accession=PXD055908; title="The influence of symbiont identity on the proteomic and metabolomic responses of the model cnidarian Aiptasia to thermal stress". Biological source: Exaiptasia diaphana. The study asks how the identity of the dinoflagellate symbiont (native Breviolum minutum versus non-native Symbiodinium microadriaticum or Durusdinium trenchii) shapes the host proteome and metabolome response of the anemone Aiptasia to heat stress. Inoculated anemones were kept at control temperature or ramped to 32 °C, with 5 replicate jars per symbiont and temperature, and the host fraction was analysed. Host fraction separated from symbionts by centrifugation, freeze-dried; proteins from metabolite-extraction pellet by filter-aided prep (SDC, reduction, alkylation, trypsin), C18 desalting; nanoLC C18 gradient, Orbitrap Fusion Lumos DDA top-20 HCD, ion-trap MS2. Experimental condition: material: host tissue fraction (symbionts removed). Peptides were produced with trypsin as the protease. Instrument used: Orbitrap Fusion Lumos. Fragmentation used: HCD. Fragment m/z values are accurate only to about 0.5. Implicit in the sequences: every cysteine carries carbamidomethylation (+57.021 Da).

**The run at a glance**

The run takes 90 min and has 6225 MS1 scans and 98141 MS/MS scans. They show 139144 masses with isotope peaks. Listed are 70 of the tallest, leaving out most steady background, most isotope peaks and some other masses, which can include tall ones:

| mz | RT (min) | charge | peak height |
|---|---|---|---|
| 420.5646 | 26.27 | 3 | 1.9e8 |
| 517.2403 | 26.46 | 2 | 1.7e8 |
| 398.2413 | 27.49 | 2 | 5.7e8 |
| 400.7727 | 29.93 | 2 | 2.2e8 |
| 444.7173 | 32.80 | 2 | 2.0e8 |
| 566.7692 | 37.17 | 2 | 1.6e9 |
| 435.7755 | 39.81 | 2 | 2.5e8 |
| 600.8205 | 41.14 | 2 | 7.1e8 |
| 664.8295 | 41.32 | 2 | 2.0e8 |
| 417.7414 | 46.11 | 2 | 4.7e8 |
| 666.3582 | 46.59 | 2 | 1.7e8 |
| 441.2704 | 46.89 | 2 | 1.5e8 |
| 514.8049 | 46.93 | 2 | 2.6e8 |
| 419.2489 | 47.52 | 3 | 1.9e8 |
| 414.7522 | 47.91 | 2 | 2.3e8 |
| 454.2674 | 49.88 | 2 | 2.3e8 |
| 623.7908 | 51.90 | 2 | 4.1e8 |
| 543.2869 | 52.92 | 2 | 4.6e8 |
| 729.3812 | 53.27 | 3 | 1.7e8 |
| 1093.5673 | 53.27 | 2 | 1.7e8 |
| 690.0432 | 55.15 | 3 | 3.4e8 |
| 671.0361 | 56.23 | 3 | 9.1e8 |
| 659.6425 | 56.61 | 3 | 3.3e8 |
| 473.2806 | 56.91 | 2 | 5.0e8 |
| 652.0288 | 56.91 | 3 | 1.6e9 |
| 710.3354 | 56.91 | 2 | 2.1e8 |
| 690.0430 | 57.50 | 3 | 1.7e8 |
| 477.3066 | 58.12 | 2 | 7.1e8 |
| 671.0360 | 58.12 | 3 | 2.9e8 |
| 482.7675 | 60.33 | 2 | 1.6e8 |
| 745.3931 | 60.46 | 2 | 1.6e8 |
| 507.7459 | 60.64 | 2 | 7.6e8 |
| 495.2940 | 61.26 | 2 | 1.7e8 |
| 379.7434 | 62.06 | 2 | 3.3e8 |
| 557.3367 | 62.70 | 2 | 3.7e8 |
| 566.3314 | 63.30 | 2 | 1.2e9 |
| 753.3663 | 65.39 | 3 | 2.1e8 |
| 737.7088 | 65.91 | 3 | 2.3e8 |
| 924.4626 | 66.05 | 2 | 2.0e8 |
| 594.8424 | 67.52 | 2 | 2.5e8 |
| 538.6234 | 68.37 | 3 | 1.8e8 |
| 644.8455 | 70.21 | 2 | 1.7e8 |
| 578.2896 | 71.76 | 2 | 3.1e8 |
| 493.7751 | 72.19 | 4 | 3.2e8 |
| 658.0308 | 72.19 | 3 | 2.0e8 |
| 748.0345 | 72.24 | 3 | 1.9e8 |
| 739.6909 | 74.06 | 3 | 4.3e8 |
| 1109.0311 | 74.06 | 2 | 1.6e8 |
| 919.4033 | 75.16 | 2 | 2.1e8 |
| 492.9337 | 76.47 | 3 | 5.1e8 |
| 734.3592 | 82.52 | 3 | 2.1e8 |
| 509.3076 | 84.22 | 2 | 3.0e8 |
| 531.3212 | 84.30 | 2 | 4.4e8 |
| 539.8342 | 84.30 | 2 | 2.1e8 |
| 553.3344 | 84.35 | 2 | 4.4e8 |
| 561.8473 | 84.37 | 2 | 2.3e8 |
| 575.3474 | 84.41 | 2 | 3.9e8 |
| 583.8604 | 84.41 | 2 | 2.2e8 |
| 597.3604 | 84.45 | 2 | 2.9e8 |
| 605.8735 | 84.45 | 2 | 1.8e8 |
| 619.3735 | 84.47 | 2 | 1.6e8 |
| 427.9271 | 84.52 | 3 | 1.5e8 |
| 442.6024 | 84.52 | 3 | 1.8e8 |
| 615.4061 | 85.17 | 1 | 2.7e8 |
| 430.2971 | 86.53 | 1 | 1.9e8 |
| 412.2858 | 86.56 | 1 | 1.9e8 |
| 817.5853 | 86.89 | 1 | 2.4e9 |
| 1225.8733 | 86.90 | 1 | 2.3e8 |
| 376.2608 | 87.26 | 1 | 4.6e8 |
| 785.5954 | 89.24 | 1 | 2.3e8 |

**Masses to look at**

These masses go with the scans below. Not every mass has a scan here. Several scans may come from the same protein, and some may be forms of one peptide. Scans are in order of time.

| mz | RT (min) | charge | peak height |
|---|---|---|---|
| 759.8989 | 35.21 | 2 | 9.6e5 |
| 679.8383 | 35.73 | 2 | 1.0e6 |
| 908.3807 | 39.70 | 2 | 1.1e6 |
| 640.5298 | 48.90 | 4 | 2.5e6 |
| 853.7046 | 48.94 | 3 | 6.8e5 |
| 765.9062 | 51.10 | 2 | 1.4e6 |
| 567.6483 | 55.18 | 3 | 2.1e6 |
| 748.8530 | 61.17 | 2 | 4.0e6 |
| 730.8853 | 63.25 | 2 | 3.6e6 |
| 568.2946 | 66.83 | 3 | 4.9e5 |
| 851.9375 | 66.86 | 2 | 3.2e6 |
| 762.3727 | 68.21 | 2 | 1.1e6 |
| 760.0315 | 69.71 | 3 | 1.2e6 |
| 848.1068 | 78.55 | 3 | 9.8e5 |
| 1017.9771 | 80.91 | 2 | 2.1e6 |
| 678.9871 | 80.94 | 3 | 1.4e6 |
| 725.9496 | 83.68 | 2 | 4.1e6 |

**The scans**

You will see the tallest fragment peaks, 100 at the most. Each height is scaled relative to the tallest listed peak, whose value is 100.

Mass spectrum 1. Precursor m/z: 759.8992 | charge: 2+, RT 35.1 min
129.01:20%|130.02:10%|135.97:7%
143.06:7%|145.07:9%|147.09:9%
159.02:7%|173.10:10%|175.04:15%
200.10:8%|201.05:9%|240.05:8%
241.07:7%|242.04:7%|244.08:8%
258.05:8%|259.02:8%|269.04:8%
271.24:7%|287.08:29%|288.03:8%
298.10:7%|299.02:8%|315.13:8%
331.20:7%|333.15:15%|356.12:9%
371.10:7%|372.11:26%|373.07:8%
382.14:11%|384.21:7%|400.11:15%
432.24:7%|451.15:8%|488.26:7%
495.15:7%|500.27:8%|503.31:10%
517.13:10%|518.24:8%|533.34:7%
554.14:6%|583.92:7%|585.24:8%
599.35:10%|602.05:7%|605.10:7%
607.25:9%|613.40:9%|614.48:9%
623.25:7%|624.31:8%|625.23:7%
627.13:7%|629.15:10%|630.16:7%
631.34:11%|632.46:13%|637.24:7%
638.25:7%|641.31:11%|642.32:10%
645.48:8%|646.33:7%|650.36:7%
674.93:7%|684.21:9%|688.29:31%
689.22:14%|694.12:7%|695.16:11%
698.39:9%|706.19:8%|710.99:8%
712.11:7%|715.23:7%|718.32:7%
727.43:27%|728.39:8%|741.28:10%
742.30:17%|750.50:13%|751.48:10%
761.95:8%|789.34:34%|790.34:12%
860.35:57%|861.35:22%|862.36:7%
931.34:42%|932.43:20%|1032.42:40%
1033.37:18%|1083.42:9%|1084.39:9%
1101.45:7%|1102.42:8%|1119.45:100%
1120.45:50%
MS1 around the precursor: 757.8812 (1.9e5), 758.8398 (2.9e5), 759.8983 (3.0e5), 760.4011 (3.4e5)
Best hit: TAGGISTAATGQAVSAR
Chance of being right: 0.99
Annotated peaks:
1119.45,y12
860.35,y9
1120.45,y12 iso1
931.34,y10
1032.42,y11
789.34,y8
688.29,y7
287.08,b4
372.11,a5
861.35,y9 iso1
932.43,y10 iso1
1033.37,y11 iso1
333.15,y3
400.11,b5
175.04,y1
689.22,y7 iso1
790.34,y8 iso1
641.31,b8-H2O
382.14,b5-H2O
631.34,y6
173.10,b2
503.31,y5
145.07,a2
269.04,b4-H2O
315.13,y3-H2O
1102.42,y12-NH3
1101.45,y12-H2O
432.24,y4

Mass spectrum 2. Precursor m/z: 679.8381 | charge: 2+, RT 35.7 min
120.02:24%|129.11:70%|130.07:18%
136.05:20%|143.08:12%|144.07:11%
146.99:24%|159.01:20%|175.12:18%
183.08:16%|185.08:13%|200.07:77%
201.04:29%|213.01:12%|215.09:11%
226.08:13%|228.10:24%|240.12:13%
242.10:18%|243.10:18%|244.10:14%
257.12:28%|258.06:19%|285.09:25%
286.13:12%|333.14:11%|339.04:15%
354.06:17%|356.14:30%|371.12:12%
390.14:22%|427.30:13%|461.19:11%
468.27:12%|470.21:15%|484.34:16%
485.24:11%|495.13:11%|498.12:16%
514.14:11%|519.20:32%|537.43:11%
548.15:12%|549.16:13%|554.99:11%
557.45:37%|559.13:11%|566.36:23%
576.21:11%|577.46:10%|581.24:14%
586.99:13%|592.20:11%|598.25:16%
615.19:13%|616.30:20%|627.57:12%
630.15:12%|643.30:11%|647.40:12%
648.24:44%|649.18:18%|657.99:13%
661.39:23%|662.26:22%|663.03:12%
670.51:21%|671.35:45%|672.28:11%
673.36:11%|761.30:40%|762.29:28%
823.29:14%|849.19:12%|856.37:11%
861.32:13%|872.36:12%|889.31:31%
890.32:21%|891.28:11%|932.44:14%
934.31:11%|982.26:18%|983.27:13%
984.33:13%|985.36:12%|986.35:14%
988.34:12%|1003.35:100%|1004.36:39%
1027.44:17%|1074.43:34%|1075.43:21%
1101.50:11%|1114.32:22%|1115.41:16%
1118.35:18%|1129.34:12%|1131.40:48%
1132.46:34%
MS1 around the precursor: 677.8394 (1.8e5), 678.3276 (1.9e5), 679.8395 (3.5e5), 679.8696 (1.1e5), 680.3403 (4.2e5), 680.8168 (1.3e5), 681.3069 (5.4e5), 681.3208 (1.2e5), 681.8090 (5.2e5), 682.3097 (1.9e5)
Best hit: NLQNQLEESQR
Chance of being right: 0.99
Annotated peaks:
1003.35,y8
200.07,a2
1131.40,y9
648.24,y5
761.30,y6
1004.36,y8 iso1
1132.46,y9 iso1
519.20,y4
889.31,y7
356.14,b3
285.09,y2-H2O
228.10,b2
566.36,y9(2+)
390.14,y3
890.32,y7 iso1
175.12,y1
649.18,y5 iso1
598.25,b5
339.04,b3-NH3
470.21,b4
986.35,y8-NH3
581.24,b5-NH3
823.29,b7-NH3
872.36,y7-NH3

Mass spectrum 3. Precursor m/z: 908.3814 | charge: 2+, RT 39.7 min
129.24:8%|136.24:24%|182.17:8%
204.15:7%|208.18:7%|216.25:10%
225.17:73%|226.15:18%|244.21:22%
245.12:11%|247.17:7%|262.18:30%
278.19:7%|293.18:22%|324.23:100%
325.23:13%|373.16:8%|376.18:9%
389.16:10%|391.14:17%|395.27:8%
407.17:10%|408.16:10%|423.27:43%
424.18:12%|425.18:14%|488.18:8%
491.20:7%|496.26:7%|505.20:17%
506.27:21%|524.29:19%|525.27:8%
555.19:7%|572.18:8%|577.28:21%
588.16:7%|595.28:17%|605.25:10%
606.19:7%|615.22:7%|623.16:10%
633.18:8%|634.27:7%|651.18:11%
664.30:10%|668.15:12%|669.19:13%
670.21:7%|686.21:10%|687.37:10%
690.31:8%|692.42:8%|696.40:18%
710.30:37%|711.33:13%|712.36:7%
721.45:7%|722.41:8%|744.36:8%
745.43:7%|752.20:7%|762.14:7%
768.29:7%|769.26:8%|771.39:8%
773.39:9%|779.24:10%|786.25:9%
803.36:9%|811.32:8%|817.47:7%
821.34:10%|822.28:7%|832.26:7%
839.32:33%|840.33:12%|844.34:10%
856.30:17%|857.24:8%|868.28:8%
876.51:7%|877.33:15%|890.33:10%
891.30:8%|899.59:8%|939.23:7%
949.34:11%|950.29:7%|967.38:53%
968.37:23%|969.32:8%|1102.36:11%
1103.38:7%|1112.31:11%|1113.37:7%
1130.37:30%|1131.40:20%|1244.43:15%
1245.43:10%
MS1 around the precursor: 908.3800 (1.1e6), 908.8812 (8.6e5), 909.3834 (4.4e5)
Best hit: SHVVTADEQYNM[Oxidation]NEY
Chance of being right: 0.99
Annotated peaks:
324.23,b3
225.17,b2
967.38,b9
423.27,b4
710.30,b7
839.32,b8
1130.37,b10
968.37,b9 iso1
506.27,b5-H2O
577.28,b6-H2O
1131.40,b10 iso1
524.29,b5
696.40,b12(2+)
595.28,b6
1244.43,b11
425.18,y3
669.19,y5-NH3
711.33,b7 iso1
840.33,b8 iso1
424.18,b4 iso1
668.15,y5-H2O
949.34,b9-H2O
1245.43,b11 iso1
821.34,b8-H2O
686.21,y5
692.42,b7-H2O
395.27,a4
525.27,b5 iso1
572.18,y4
182.17,y1
811.32,a8
832.26,y6-NH3
555.19,y4-NH3
496.26,a5
670.21,y5-NH3 iso1

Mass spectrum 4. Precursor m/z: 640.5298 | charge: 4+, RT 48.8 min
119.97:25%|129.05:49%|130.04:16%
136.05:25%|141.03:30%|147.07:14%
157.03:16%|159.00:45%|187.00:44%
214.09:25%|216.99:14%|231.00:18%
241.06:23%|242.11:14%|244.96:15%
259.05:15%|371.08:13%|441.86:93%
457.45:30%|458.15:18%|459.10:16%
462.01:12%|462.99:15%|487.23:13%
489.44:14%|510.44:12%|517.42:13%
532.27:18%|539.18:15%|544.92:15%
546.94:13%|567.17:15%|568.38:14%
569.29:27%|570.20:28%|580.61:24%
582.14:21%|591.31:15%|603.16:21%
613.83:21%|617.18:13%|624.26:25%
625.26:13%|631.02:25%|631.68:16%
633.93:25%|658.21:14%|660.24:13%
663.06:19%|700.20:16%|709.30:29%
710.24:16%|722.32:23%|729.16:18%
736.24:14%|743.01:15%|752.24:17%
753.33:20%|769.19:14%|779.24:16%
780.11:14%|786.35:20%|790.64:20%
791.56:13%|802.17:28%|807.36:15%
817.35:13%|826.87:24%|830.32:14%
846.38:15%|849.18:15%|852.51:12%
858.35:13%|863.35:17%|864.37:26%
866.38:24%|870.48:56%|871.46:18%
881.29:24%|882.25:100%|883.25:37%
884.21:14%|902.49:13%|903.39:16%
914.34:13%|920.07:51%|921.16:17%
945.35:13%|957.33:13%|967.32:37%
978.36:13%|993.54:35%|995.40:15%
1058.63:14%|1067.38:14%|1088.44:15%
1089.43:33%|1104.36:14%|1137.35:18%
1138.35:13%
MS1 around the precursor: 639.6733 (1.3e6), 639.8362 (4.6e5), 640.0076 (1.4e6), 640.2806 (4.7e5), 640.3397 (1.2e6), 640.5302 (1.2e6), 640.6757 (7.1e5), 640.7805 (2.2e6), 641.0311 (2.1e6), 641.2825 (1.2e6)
Best hit: ADEEEFVSERDDPSAPGHEWEK
Chance of being right: 0.99
Annotated peaks:
882.25,y7
441.86,y7(2+)
870.48,y15(2+)
920.07,y16(2+)
129.05,y1-H2O
159.00,imm. W
187.00,b2
883.25,y7 iso1
993.54,y17(2+)
119.97,imm. F
826.87,y14(2+)
1137.35,y10
591.31,y4
147.07,y1
1138.35,y10 iso1

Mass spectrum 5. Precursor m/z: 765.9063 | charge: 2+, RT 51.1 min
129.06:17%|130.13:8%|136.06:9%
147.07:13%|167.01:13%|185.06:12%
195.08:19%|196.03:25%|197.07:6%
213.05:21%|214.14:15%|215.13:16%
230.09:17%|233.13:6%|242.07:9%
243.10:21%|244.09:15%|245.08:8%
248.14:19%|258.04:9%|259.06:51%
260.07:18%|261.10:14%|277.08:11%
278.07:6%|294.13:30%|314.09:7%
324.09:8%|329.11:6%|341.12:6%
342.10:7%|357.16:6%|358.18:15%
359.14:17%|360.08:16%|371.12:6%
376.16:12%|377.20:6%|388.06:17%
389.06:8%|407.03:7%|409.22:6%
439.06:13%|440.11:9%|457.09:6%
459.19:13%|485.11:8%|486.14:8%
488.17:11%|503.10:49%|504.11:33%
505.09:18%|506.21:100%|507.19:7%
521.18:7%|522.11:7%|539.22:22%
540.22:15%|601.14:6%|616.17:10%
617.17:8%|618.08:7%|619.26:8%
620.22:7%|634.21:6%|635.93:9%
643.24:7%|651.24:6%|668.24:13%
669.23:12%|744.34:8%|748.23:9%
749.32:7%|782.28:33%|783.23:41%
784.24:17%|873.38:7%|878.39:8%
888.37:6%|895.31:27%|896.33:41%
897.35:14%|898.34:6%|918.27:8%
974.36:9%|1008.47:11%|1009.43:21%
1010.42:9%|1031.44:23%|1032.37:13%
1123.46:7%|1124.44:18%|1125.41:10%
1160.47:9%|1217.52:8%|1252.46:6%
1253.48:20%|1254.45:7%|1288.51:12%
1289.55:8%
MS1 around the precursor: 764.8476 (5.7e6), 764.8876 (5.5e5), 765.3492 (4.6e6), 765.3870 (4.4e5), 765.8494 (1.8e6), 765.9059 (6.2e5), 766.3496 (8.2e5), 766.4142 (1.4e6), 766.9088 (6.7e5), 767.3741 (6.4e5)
Best hit: IEAGEGTETAIAQIK
Chance of being right: 0.99
Annotated peaks:
1031.44,y10
539.22,b6-H2O
243.10,b2
1253.48,b13-H2O
388.06,y3
129.06,y1-H2O
215.13,a2
147.07,y1
1032.37,y10 iso1
459.19,y4
1288.51,y13
1160.47,y11
242.07,y2-H2O
974.36,y9
1217.52,y12
744.34,y7
1289.55,y13 iso1
314.09,b3
873.38,y8
643.24,y6
888.37,b9

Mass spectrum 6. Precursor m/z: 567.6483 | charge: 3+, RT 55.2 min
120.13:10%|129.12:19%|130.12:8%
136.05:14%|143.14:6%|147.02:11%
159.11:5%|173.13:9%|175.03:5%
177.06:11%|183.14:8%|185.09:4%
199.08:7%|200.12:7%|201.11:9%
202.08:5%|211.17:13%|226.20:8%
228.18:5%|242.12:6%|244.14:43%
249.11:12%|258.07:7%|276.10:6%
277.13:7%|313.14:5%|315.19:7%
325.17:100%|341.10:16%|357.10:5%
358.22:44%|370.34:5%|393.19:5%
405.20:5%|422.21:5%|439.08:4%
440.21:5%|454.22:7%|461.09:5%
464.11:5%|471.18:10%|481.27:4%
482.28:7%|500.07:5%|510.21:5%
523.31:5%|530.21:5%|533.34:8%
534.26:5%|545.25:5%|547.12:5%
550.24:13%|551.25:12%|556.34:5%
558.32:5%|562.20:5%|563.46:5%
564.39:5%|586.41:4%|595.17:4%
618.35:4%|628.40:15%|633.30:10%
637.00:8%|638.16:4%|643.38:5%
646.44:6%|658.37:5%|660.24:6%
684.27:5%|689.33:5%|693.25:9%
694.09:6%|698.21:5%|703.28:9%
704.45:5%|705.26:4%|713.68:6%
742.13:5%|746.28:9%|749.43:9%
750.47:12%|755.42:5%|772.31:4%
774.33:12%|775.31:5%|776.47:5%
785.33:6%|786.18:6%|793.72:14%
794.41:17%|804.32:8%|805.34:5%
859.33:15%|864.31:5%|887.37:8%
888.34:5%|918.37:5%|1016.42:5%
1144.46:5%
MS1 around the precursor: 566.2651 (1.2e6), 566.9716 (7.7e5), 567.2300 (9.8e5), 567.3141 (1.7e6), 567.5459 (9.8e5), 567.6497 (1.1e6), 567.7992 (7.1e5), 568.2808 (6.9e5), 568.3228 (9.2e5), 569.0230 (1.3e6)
Best hit: ISNLQQEIAGLKEEK via the M+1 peak
Chance of being right: 0.99
Annotated peaks:
129.12,y1-H2O
794.41,y14(2+)
750.47,y13(2+)
774.33,y7
147.02,y1
201.11,b2
693.25,y12(2+)
173.13,a2
703.28,y6
637.00,y11(2+)
533.34,y4
887.37,y8
315.19,b3
276.10,y2
646.44,y5
684.27,b6
775.31,y7 iso1
888.34,y8 iso1
1144.46,y10
704.45,y6 iso1
1016.42,y9
556.34,b5
405.20,y3

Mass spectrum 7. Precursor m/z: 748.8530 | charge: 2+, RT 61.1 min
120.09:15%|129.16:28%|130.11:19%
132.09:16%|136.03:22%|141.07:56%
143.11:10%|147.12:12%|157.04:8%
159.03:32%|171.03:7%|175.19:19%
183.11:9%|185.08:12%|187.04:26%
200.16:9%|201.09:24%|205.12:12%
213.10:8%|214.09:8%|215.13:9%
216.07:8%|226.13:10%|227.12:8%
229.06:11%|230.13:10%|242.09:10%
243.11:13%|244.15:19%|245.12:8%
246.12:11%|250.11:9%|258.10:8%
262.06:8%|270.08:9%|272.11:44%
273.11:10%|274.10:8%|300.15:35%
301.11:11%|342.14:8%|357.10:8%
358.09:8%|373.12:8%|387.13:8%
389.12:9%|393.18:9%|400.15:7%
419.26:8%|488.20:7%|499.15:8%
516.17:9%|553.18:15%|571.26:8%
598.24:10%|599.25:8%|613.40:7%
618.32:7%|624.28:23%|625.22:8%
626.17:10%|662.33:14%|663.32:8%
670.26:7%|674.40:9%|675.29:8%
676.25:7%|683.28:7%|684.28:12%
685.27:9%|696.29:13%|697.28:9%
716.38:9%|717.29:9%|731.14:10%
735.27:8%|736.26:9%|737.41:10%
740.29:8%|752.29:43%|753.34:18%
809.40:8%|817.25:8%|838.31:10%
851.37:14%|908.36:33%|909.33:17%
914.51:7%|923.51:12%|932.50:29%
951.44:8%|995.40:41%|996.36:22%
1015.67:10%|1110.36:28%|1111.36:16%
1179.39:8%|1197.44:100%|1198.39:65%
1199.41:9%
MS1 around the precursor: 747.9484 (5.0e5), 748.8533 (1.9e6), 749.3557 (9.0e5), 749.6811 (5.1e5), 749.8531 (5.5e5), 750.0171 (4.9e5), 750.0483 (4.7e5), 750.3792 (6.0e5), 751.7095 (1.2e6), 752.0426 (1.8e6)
Best hit: LWSDSGVQACFAR
Chance of being right: 0.99
Annotated peaks:
1197.44,y11
1198.39,y11 iso1
272.11,a2
752.29,y6
995.40,y9
300.15,b2
908.36,y8
159.03,imm. W
1110.36,y10
624.28,y5
996.36,y9 iso1
175.19,y1
753.34,y6 iso1
909.33,y8 iso1
1111.36,y10 iso1
120.09,imm. F
553.18,y4
851.37,y7
246.12,y2
229.06,y2-NH3
393.18,y3
157.04,y1-H2O
571.26,b5-H2O
735.27,y6-NH3
387.13,b3
625.22,y5 iso1
683.28,y12-H2O(2+)
618.32,a6

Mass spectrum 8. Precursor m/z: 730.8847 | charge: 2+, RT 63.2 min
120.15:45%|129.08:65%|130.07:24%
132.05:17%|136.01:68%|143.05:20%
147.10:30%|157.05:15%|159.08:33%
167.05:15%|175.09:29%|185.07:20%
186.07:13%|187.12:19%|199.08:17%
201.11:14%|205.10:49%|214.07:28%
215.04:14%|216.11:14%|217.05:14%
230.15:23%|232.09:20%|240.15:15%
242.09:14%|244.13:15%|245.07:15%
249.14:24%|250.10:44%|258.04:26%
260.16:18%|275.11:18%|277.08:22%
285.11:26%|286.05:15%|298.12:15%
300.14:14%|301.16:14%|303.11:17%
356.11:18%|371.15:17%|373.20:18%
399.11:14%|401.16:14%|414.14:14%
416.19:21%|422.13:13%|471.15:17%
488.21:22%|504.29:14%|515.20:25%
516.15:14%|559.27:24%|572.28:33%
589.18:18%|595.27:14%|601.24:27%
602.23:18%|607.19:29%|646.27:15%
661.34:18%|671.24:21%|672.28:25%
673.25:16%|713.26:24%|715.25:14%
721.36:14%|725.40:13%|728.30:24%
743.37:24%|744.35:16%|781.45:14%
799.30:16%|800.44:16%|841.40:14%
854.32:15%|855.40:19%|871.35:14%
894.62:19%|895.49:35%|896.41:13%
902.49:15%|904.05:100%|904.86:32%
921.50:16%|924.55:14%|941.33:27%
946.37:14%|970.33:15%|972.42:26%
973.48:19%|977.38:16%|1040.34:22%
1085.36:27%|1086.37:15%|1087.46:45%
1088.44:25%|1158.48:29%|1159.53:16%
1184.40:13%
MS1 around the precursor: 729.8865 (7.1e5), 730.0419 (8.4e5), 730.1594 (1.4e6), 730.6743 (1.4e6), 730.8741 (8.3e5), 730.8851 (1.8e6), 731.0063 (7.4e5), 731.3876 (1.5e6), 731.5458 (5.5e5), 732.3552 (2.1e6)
Best hit: SGSAADTQAIADIIK
Chance of being right: 0.99
Annotated peaks:
1087.46,y10
147.10,y1
1158.48,y11
972.42,y9
672.28,y6
559.27,y5
743.37,y7
488.21,y4
232.09,b3
973.48,y9 iso1
373.20,y3
356.11,y3-NH3 or b5-H2O
260.16,y2
471.15,y4-NH3 or b6-H2O
303.11,b4
1159.53,y11 iso1
242.09,y2-H2O
871.35,y8
1184.40,b13-NH3

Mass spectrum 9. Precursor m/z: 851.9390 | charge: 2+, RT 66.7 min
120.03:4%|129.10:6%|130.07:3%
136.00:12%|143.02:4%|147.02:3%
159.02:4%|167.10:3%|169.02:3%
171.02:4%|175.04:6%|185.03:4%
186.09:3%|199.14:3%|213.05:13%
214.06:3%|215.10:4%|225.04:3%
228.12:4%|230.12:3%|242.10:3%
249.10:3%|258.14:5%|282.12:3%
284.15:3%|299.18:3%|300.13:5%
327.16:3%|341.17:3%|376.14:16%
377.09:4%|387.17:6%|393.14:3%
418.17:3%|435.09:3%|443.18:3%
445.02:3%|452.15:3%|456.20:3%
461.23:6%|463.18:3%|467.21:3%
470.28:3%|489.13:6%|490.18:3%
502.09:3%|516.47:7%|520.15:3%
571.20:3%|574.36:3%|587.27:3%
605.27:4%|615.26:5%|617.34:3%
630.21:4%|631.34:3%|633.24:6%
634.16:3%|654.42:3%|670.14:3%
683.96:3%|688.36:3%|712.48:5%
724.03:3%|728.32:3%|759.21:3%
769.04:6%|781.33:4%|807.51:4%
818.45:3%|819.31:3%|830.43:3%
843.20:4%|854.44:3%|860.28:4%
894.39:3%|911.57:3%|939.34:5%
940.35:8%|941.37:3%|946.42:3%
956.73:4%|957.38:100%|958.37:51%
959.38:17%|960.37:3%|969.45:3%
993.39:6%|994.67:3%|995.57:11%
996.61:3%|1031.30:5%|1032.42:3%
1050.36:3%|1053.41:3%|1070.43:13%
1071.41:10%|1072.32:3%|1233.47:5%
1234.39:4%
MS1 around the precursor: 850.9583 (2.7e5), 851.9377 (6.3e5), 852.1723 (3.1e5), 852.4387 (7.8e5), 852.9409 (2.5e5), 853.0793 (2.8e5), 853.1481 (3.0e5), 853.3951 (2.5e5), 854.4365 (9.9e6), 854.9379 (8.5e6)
Best hit: LGSPDYIPTEQDVLR
Chance of being right: 0.99
Annotated peaks:
957.38,y8
958.37,y8 iso1
1070.43,y9
136.00,imm. Y
1071.41,y9 iso1
940.35,y8-NH3
633.24,b6
175.04,y1
387.17,y3
615.26,b6-H2O
1233.47,y10
258.14,b3
1234.39,y10 iso1
143.02,a2
630.21,y5
171.02,b2
860.28,y7
605.27,a6
230.12,a3
728.32,b7-H2O
941.37,y8-NH3 iso1
759.21,y6
452.15,b5-H2O
327.16,a4
634.16,b6 iso1

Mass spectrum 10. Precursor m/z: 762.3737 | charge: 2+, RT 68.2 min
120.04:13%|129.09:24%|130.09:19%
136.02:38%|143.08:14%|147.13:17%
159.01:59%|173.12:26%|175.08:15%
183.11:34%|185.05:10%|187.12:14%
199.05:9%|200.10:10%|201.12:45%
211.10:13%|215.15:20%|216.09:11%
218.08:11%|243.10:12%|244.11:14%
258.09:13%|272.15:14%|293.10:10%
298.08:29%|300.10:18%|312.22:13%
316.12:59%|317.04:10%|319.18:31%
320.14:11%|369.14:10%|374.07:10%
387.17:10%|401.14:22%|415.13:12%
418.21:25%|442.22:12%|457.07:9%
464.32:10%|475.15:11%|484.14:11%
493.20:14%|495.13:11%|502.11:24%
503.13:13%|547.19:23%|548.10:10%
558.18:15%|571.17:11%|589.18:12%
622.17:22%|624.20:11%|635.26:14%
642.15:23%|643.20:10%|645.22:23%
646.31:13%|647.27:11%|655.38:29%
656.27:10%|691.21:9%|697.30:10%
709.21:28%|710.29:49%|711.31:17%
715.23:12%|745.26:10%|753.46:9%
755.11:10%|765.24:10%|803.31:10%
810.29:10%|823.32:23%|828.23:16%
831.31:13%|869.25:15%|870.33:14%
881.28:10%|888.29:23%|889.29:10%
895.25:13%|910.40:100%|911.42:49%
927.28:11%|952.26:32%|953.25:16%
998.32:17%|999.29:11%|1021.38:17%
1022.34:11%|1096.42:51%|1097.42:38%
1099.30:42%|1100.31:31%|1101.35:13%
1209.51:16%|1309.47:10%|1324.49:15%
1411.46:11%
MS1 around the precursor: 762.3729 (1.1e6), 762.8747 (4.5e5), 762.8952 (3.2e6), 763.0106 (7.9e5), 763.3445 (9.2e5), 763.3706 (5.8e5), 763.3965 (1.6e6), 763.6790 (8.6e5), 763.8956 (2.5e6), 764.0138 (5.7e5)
Best hit: LTPITENIFCCR
Chance of being right: 0.90
Annotated peaks:
1099.30,y8
1100.31,y8 iso1
655.38,b6 or y10(2+)
642.15,y4
215.15,b2
998.32,y7
175.08,y1
869.25,y6
187.12,a2
120.04,imm. F
312.22,b3
624.20,y4-H2O
495.13,y3
999.29,y7 iso1
755.11,y5
643.20,y4 iso1
1309.47,y10
753.46,prec-H2O(2+)

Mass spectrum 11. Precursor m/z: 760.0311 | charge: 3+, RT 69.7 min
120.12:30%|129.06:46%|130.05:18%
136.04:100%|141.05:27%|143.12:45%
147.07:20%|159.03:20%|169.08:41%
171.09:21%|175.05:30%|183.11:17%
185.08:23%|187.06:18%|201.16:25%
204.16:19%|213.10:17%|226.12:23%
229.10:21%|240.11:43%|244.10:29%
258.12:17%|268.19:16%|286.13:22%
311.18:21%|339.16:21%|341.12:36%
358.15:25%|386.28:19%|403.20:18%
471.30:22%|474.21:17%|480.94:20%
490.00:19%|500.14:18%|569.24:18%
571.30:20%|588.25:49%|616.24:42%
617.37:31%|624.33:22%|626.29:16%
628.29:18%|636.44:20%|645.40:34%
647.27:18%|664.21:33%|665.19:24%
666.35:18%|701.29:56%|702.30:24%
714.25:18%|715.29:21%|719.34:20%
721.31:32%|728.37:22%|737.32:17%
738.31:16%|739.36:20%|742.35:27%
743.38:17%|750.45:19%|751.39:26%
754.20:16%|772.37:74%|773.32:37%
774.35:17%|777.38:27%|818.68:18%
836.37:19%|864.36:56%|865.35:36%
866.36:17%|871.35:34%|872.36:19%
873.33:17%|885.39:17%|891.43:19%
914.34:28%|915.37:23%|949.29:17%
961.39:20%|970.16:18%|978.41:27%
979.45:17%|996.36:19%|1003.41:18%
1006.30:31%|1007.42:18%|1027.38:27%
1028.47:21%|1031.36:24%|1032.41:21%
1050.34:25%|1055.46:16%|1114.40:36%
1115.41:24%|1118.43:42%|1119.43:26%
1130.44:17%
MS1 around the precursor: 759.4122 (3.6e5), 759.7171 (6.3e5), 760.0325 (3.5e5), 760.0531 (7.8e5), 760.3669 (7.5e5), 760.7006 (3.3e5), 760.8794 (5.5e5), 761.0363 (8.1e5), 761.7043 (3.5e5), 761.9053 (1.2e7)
Best hit: SREYQLNDSASYYLNALDR
Chance of being right: 0.99
Annotated peaks:
136.04,imm. Y
701.29,y6
864.36,y7
588.25,y5
865.35,y7 iso1
1114.40,y9
664.21,b5
1006.30,b8
175.05,y1
244.10,b2
777.38,b6
1027.38,y8
978.41,a8
751.39,y13(2+)
1115.41,y9 iso1
702.30,y6 iso1
1028.47,y8 iso1
891.43,b7
1007.42,b8 iso1
187.06,b3(2+)
403.20,y3
474.21,y4
626.29,b11(2+)
754.20,prec-H2O(3+)

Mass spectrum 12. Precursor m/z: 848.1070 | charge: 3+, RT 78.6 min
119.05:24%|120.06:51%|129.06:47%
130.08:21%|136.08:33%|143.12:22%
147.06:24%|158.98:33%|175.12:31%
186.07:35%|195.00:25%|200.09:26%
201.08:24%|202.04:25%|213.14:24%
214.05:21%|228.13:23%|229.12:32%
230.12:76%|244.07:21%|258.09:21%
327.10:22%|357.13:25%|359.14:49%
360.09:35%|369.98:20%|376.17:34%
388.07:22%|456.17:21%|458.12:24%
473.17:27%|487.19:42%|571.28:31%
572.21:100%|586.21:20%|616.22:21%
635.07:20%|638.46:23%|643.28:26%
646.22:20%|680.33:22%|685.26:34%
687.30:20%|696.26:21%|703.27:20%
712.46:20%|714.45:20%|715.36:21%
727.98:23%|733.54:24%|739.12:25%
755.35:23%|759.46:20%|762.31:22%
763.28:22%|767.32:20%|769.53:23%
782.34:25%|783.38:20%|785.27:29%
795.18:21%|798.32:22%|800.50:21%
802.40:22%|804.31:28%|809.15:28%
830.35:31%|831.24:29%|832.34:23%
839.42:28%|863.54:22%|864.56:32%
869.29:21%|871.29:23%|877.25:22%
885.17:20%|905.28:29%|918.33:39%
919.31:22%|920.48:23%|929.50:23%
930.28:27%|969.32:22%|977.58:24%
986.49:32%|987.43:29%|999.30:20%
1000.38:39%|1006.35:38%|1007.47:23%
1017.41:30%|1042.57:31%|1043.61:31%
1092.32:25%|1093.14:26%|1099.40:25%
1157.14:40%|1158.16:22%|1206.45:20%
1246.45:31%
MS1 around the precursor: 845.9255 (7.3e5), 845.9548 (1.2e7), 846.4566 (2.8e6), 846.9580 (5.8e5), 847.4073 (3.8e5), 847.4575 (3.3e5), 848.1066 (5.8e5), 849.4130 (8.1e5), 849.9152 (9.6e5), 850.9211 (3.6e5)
Best hit: TQEVLNLQQELNDVNASLKEEK
Chance of being right: 0.99
Annotated peaks:
230.12,b2
359.14,b3
129.06,y1-H2O
1157.14,y20(2+)
918.33,y8
685.26,b6
986.49,y17(2+)
1246.45,y11
571.28,b5
1017.41,y9
809.15,y14(2+)
804.31,y7
202.04,a2
458.12,b4
147.06,y1
929.50,y16(2+)
388.07,y3-NH3
919.31,y8 iso1
680.33,y12(2+)
763.28,b13(2+)
798.32,b7
258.09,y2-H2O
715.36,y6-H2O
646.22,y5

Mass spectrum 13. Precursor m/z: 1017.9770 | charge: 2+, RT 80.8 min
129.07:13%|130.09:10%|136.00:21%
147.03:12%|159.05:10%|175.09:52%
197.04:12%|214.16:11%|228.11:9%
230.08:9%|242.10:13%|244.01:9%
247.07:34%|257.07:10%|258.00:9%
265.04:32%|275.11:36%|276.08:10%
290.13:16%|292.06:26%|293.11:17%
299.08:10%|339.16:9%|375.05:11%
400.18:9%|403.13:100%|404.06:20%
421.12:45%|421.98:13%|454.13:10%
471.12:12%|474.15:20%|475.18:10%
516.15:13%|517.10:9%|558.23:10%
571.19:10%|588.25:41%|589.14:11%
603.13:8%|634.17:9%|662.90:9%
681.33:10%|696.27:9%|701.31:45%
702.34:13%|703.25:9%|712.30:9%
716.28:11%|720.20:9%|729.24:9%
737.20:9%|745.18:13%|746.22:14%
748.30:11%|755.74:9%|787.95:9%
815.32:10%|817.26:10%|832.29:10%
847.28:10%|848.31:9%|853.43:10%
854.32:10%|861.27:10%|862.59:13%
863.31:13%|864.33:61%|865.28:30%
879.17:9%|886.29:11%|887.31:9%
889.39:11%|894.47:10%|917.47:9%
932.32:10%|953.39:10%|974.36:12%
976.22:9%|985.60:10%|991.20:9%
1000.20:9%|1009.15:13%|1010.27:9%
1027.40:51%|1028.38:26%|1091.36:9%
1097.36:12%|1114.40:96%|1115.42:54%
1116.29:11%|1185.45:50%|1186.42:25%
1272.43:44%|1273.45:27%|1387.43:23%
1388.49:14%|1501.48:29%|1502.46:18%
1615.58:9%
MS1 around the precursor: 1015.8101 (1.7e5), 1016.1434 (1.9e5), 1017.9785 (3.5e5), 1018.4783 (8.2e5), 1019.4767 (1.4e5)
Compared with scan 11, the neutral mass is about 243.13 Da lighter. The peaks in common include that scan's y1, y3, y4, y5, y6, y7, y8 and y9. Shifted by that mass: scan 11's b5 to 421.12 (b3 here).
Best hit: EYQLNDSASYYLNALDR
Chance of being right: 0.99
Annotated peaks:
403.13,y3
1114.40,y9
864.33,y7
1115.42,y9 iso1
175.09,y1
1027.40,y8
1185.45,y10
421.12,b3
701.31,y6
1272.43,y11
588.25,y5
275.11,b2-H2O
265.04,a2
865.28,y7 iso1
1501.48,y13
1273.45,y11 iso1
1028.38,y8 iso1
1186.42,y10 iso1
1387.43,y12
136.00,imm. Y
474.15,y4
1502.46,y13 iso1
290.13,y2
1388.49,y12 iso1
746.22,b6-NH3
702.34,y6 iso1
421.98,b3 iso1
516.15,b4-H2O
1009.15,prec-H2O(2+)
745.18,b6-H2O
589.14,y5 iso1
847.28,y7-NH3
832.29,b7-H2O
571.19,y5-NH3
953.39,y16(2+)
1615.58,b14-NH3
991.20,b9-NH3

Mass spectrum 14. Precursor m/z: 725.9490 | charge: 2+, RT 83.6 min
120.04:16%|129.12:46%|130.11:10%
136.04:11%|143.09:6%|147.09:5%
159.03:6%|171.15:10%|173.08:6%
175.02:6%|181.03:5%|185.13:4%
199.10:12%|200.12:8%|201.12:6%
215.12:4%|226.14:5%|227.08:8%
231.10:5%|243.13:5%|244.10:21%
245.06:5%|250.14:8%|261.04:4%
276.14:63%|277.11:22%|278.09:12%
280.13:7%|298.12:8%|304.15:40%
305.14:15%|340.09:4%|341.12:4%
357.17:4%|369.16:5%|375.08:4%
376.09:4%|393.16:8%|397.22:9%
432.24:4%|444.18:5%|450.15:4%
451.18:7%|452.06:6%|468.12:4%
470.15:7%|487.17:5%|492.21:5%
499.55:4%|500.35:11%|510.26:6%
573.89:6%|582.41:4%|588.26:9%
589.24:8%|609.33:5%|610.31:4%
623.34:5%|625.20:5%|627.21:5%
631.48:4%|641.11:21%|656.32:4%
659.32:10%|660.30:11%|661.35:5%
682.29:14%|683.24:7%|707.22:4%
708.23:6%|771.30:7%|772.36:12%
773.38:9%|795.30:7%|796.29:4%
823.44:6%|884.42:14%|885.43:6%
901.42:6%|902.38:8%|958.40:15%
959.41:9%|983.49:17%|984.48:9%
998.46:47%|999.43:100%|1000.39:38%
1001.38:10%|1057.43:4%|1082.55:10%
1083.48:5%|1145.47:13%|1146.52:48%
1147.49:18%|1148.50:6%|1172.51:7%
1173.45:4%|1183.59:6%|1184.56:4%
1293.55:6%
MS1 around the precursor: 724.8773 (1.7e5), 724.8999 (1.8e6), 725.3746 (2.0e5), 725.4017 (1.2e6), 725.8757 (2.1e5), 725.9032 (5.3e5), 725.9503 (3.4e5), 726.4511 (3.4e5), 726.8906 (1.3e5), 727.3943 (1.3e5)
Best hit: VAPTVVLDVISIPK
Chance of being right: 0.90
Annotated peaks:
129.12,y1-H2O
641.11,y12(2+)
244.10,y2
983.49,y9
884.42,y8
1082.55,y10
171.15,b2
984.48,y9 iso1
250.14,b3-H2O
227.08,y2-NH3
795.30,b8
771.30,y7
1183.59,y11
885.43,y8 iso1
143.09,a2
1083.48,y10 iso1
369.16,b4
147.09,y1
444.18,y4
226.14,y2-H2O
341.12,a4
357.17,y3
468.12,b5
796.29,b8 iso1
1184.56,y11 iso1
656.32,y6
340.09,y3-NH3
450.15,b5-H2O

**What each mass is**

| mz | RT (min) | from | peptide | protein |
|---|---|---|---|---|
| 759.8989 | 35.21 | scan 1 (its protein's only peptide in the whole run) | TAGGISTAATGQAVSAR | Uncharacterized protein (A0A913YN60) (rests on one peptide) |
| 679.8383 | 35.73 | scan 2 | NLQNQLEESQR | C2H2-type domain-containing protein (A0A913WR27) |
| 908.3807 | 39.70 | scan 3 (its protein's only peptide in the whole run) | SHVVTADEQYNM[Oxidation]NEY | Uncharacterized protein (A0A913WSF2) (rests on one peptide) |
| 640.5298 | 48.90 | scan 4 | ADEEEFVSERDDPSAPGHEWEK | Clathrin light chain (A0A913XW21) |
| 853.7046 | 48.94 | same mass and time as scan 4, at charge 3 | ADEEEFVSERDDPSAPGHEWEK | Clathrin light chain (A0A913XW21) |
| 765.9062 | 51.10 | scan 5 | IEAGEGTETAIAQIK | C2H2-type domain-containing protein (A0A913WR27) |
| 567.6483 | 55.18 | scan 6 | ISNLQQEIAGLKEEK via the M+1 peak | C2H2-type domain-containing protein (A0A913WR27) |
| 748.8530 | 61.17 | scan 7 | LWSDSGVQACFAR | Guanine nucleotide-binding protein G(I) subunit alpha (A0A913XTG0) |
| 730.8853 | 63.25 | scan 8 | SGSAADTQAIADIIK | Proteasome subunit beta (A0A913Y2R5) |
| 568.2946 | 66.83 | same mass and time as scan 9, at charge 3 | LGSPDYIPTEQDVLR | Guanine nucleotide-binding protein G(I) subunit alpha (A0A913XTG0) |
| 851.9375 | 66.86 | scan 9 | LGSPDYIPTEQDVLR | Guanine nucleotide-binding protein G(I) subunit alpha (A0A913XTG0) |
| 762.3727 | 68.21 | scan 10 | LTPITENIFCCR | Proteasome subunit beta (A0A913Y2R5) |
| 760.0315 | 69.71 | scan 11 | SREYQLNDSASYYLNALDR | Guanine nucleotide-binding protein G(I) subunit alpha (A0A913XTG0) |
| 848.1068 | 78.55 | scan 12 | TQEVLNLQQELNDVNASLKEEK | C2H2-type domain-containing protein (A0A913WR27) |
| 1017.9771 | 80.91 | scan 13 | EYQLNDSASYYLNALDR | Guanine nucleotide-binding protein G(I) subunit alpha (A0A913XTG0) |
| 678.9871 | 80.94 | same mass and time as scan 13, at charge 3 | EYQLNDSASYYLNALDR | Guanine nucleotide-binding protein G(I) subunit alpha (A0A913XTG0) |
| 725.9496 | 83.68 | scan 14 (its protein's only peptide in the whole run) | VAPTVVLDVISIPK | Pyridoxal-dependent decarboxylase domain-containing protein 1 (A0A913X5X3) (rests on one peptide) |

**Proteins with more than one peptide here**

- Scans 2, 5, 6 and 12: 4 peptides of C2H2-type domain-containing protein (A0A913WR27). These scans cover residues 156-177, 326-340, 458-468 and 505-519 of its 610 residues.
- Scans 7, 9, 11 and 13: 4 peptides of Guanine nucleotide-binding protein G(I) subunit alpha (A0A913XTG0). These scans cover residues 130-176 of its 354 residues.
- Scans 8 and 10: 2 peptides of Proteasome subunit beta (A0A913Y2R5). These scans cover residues 59-85 of its 225 residues.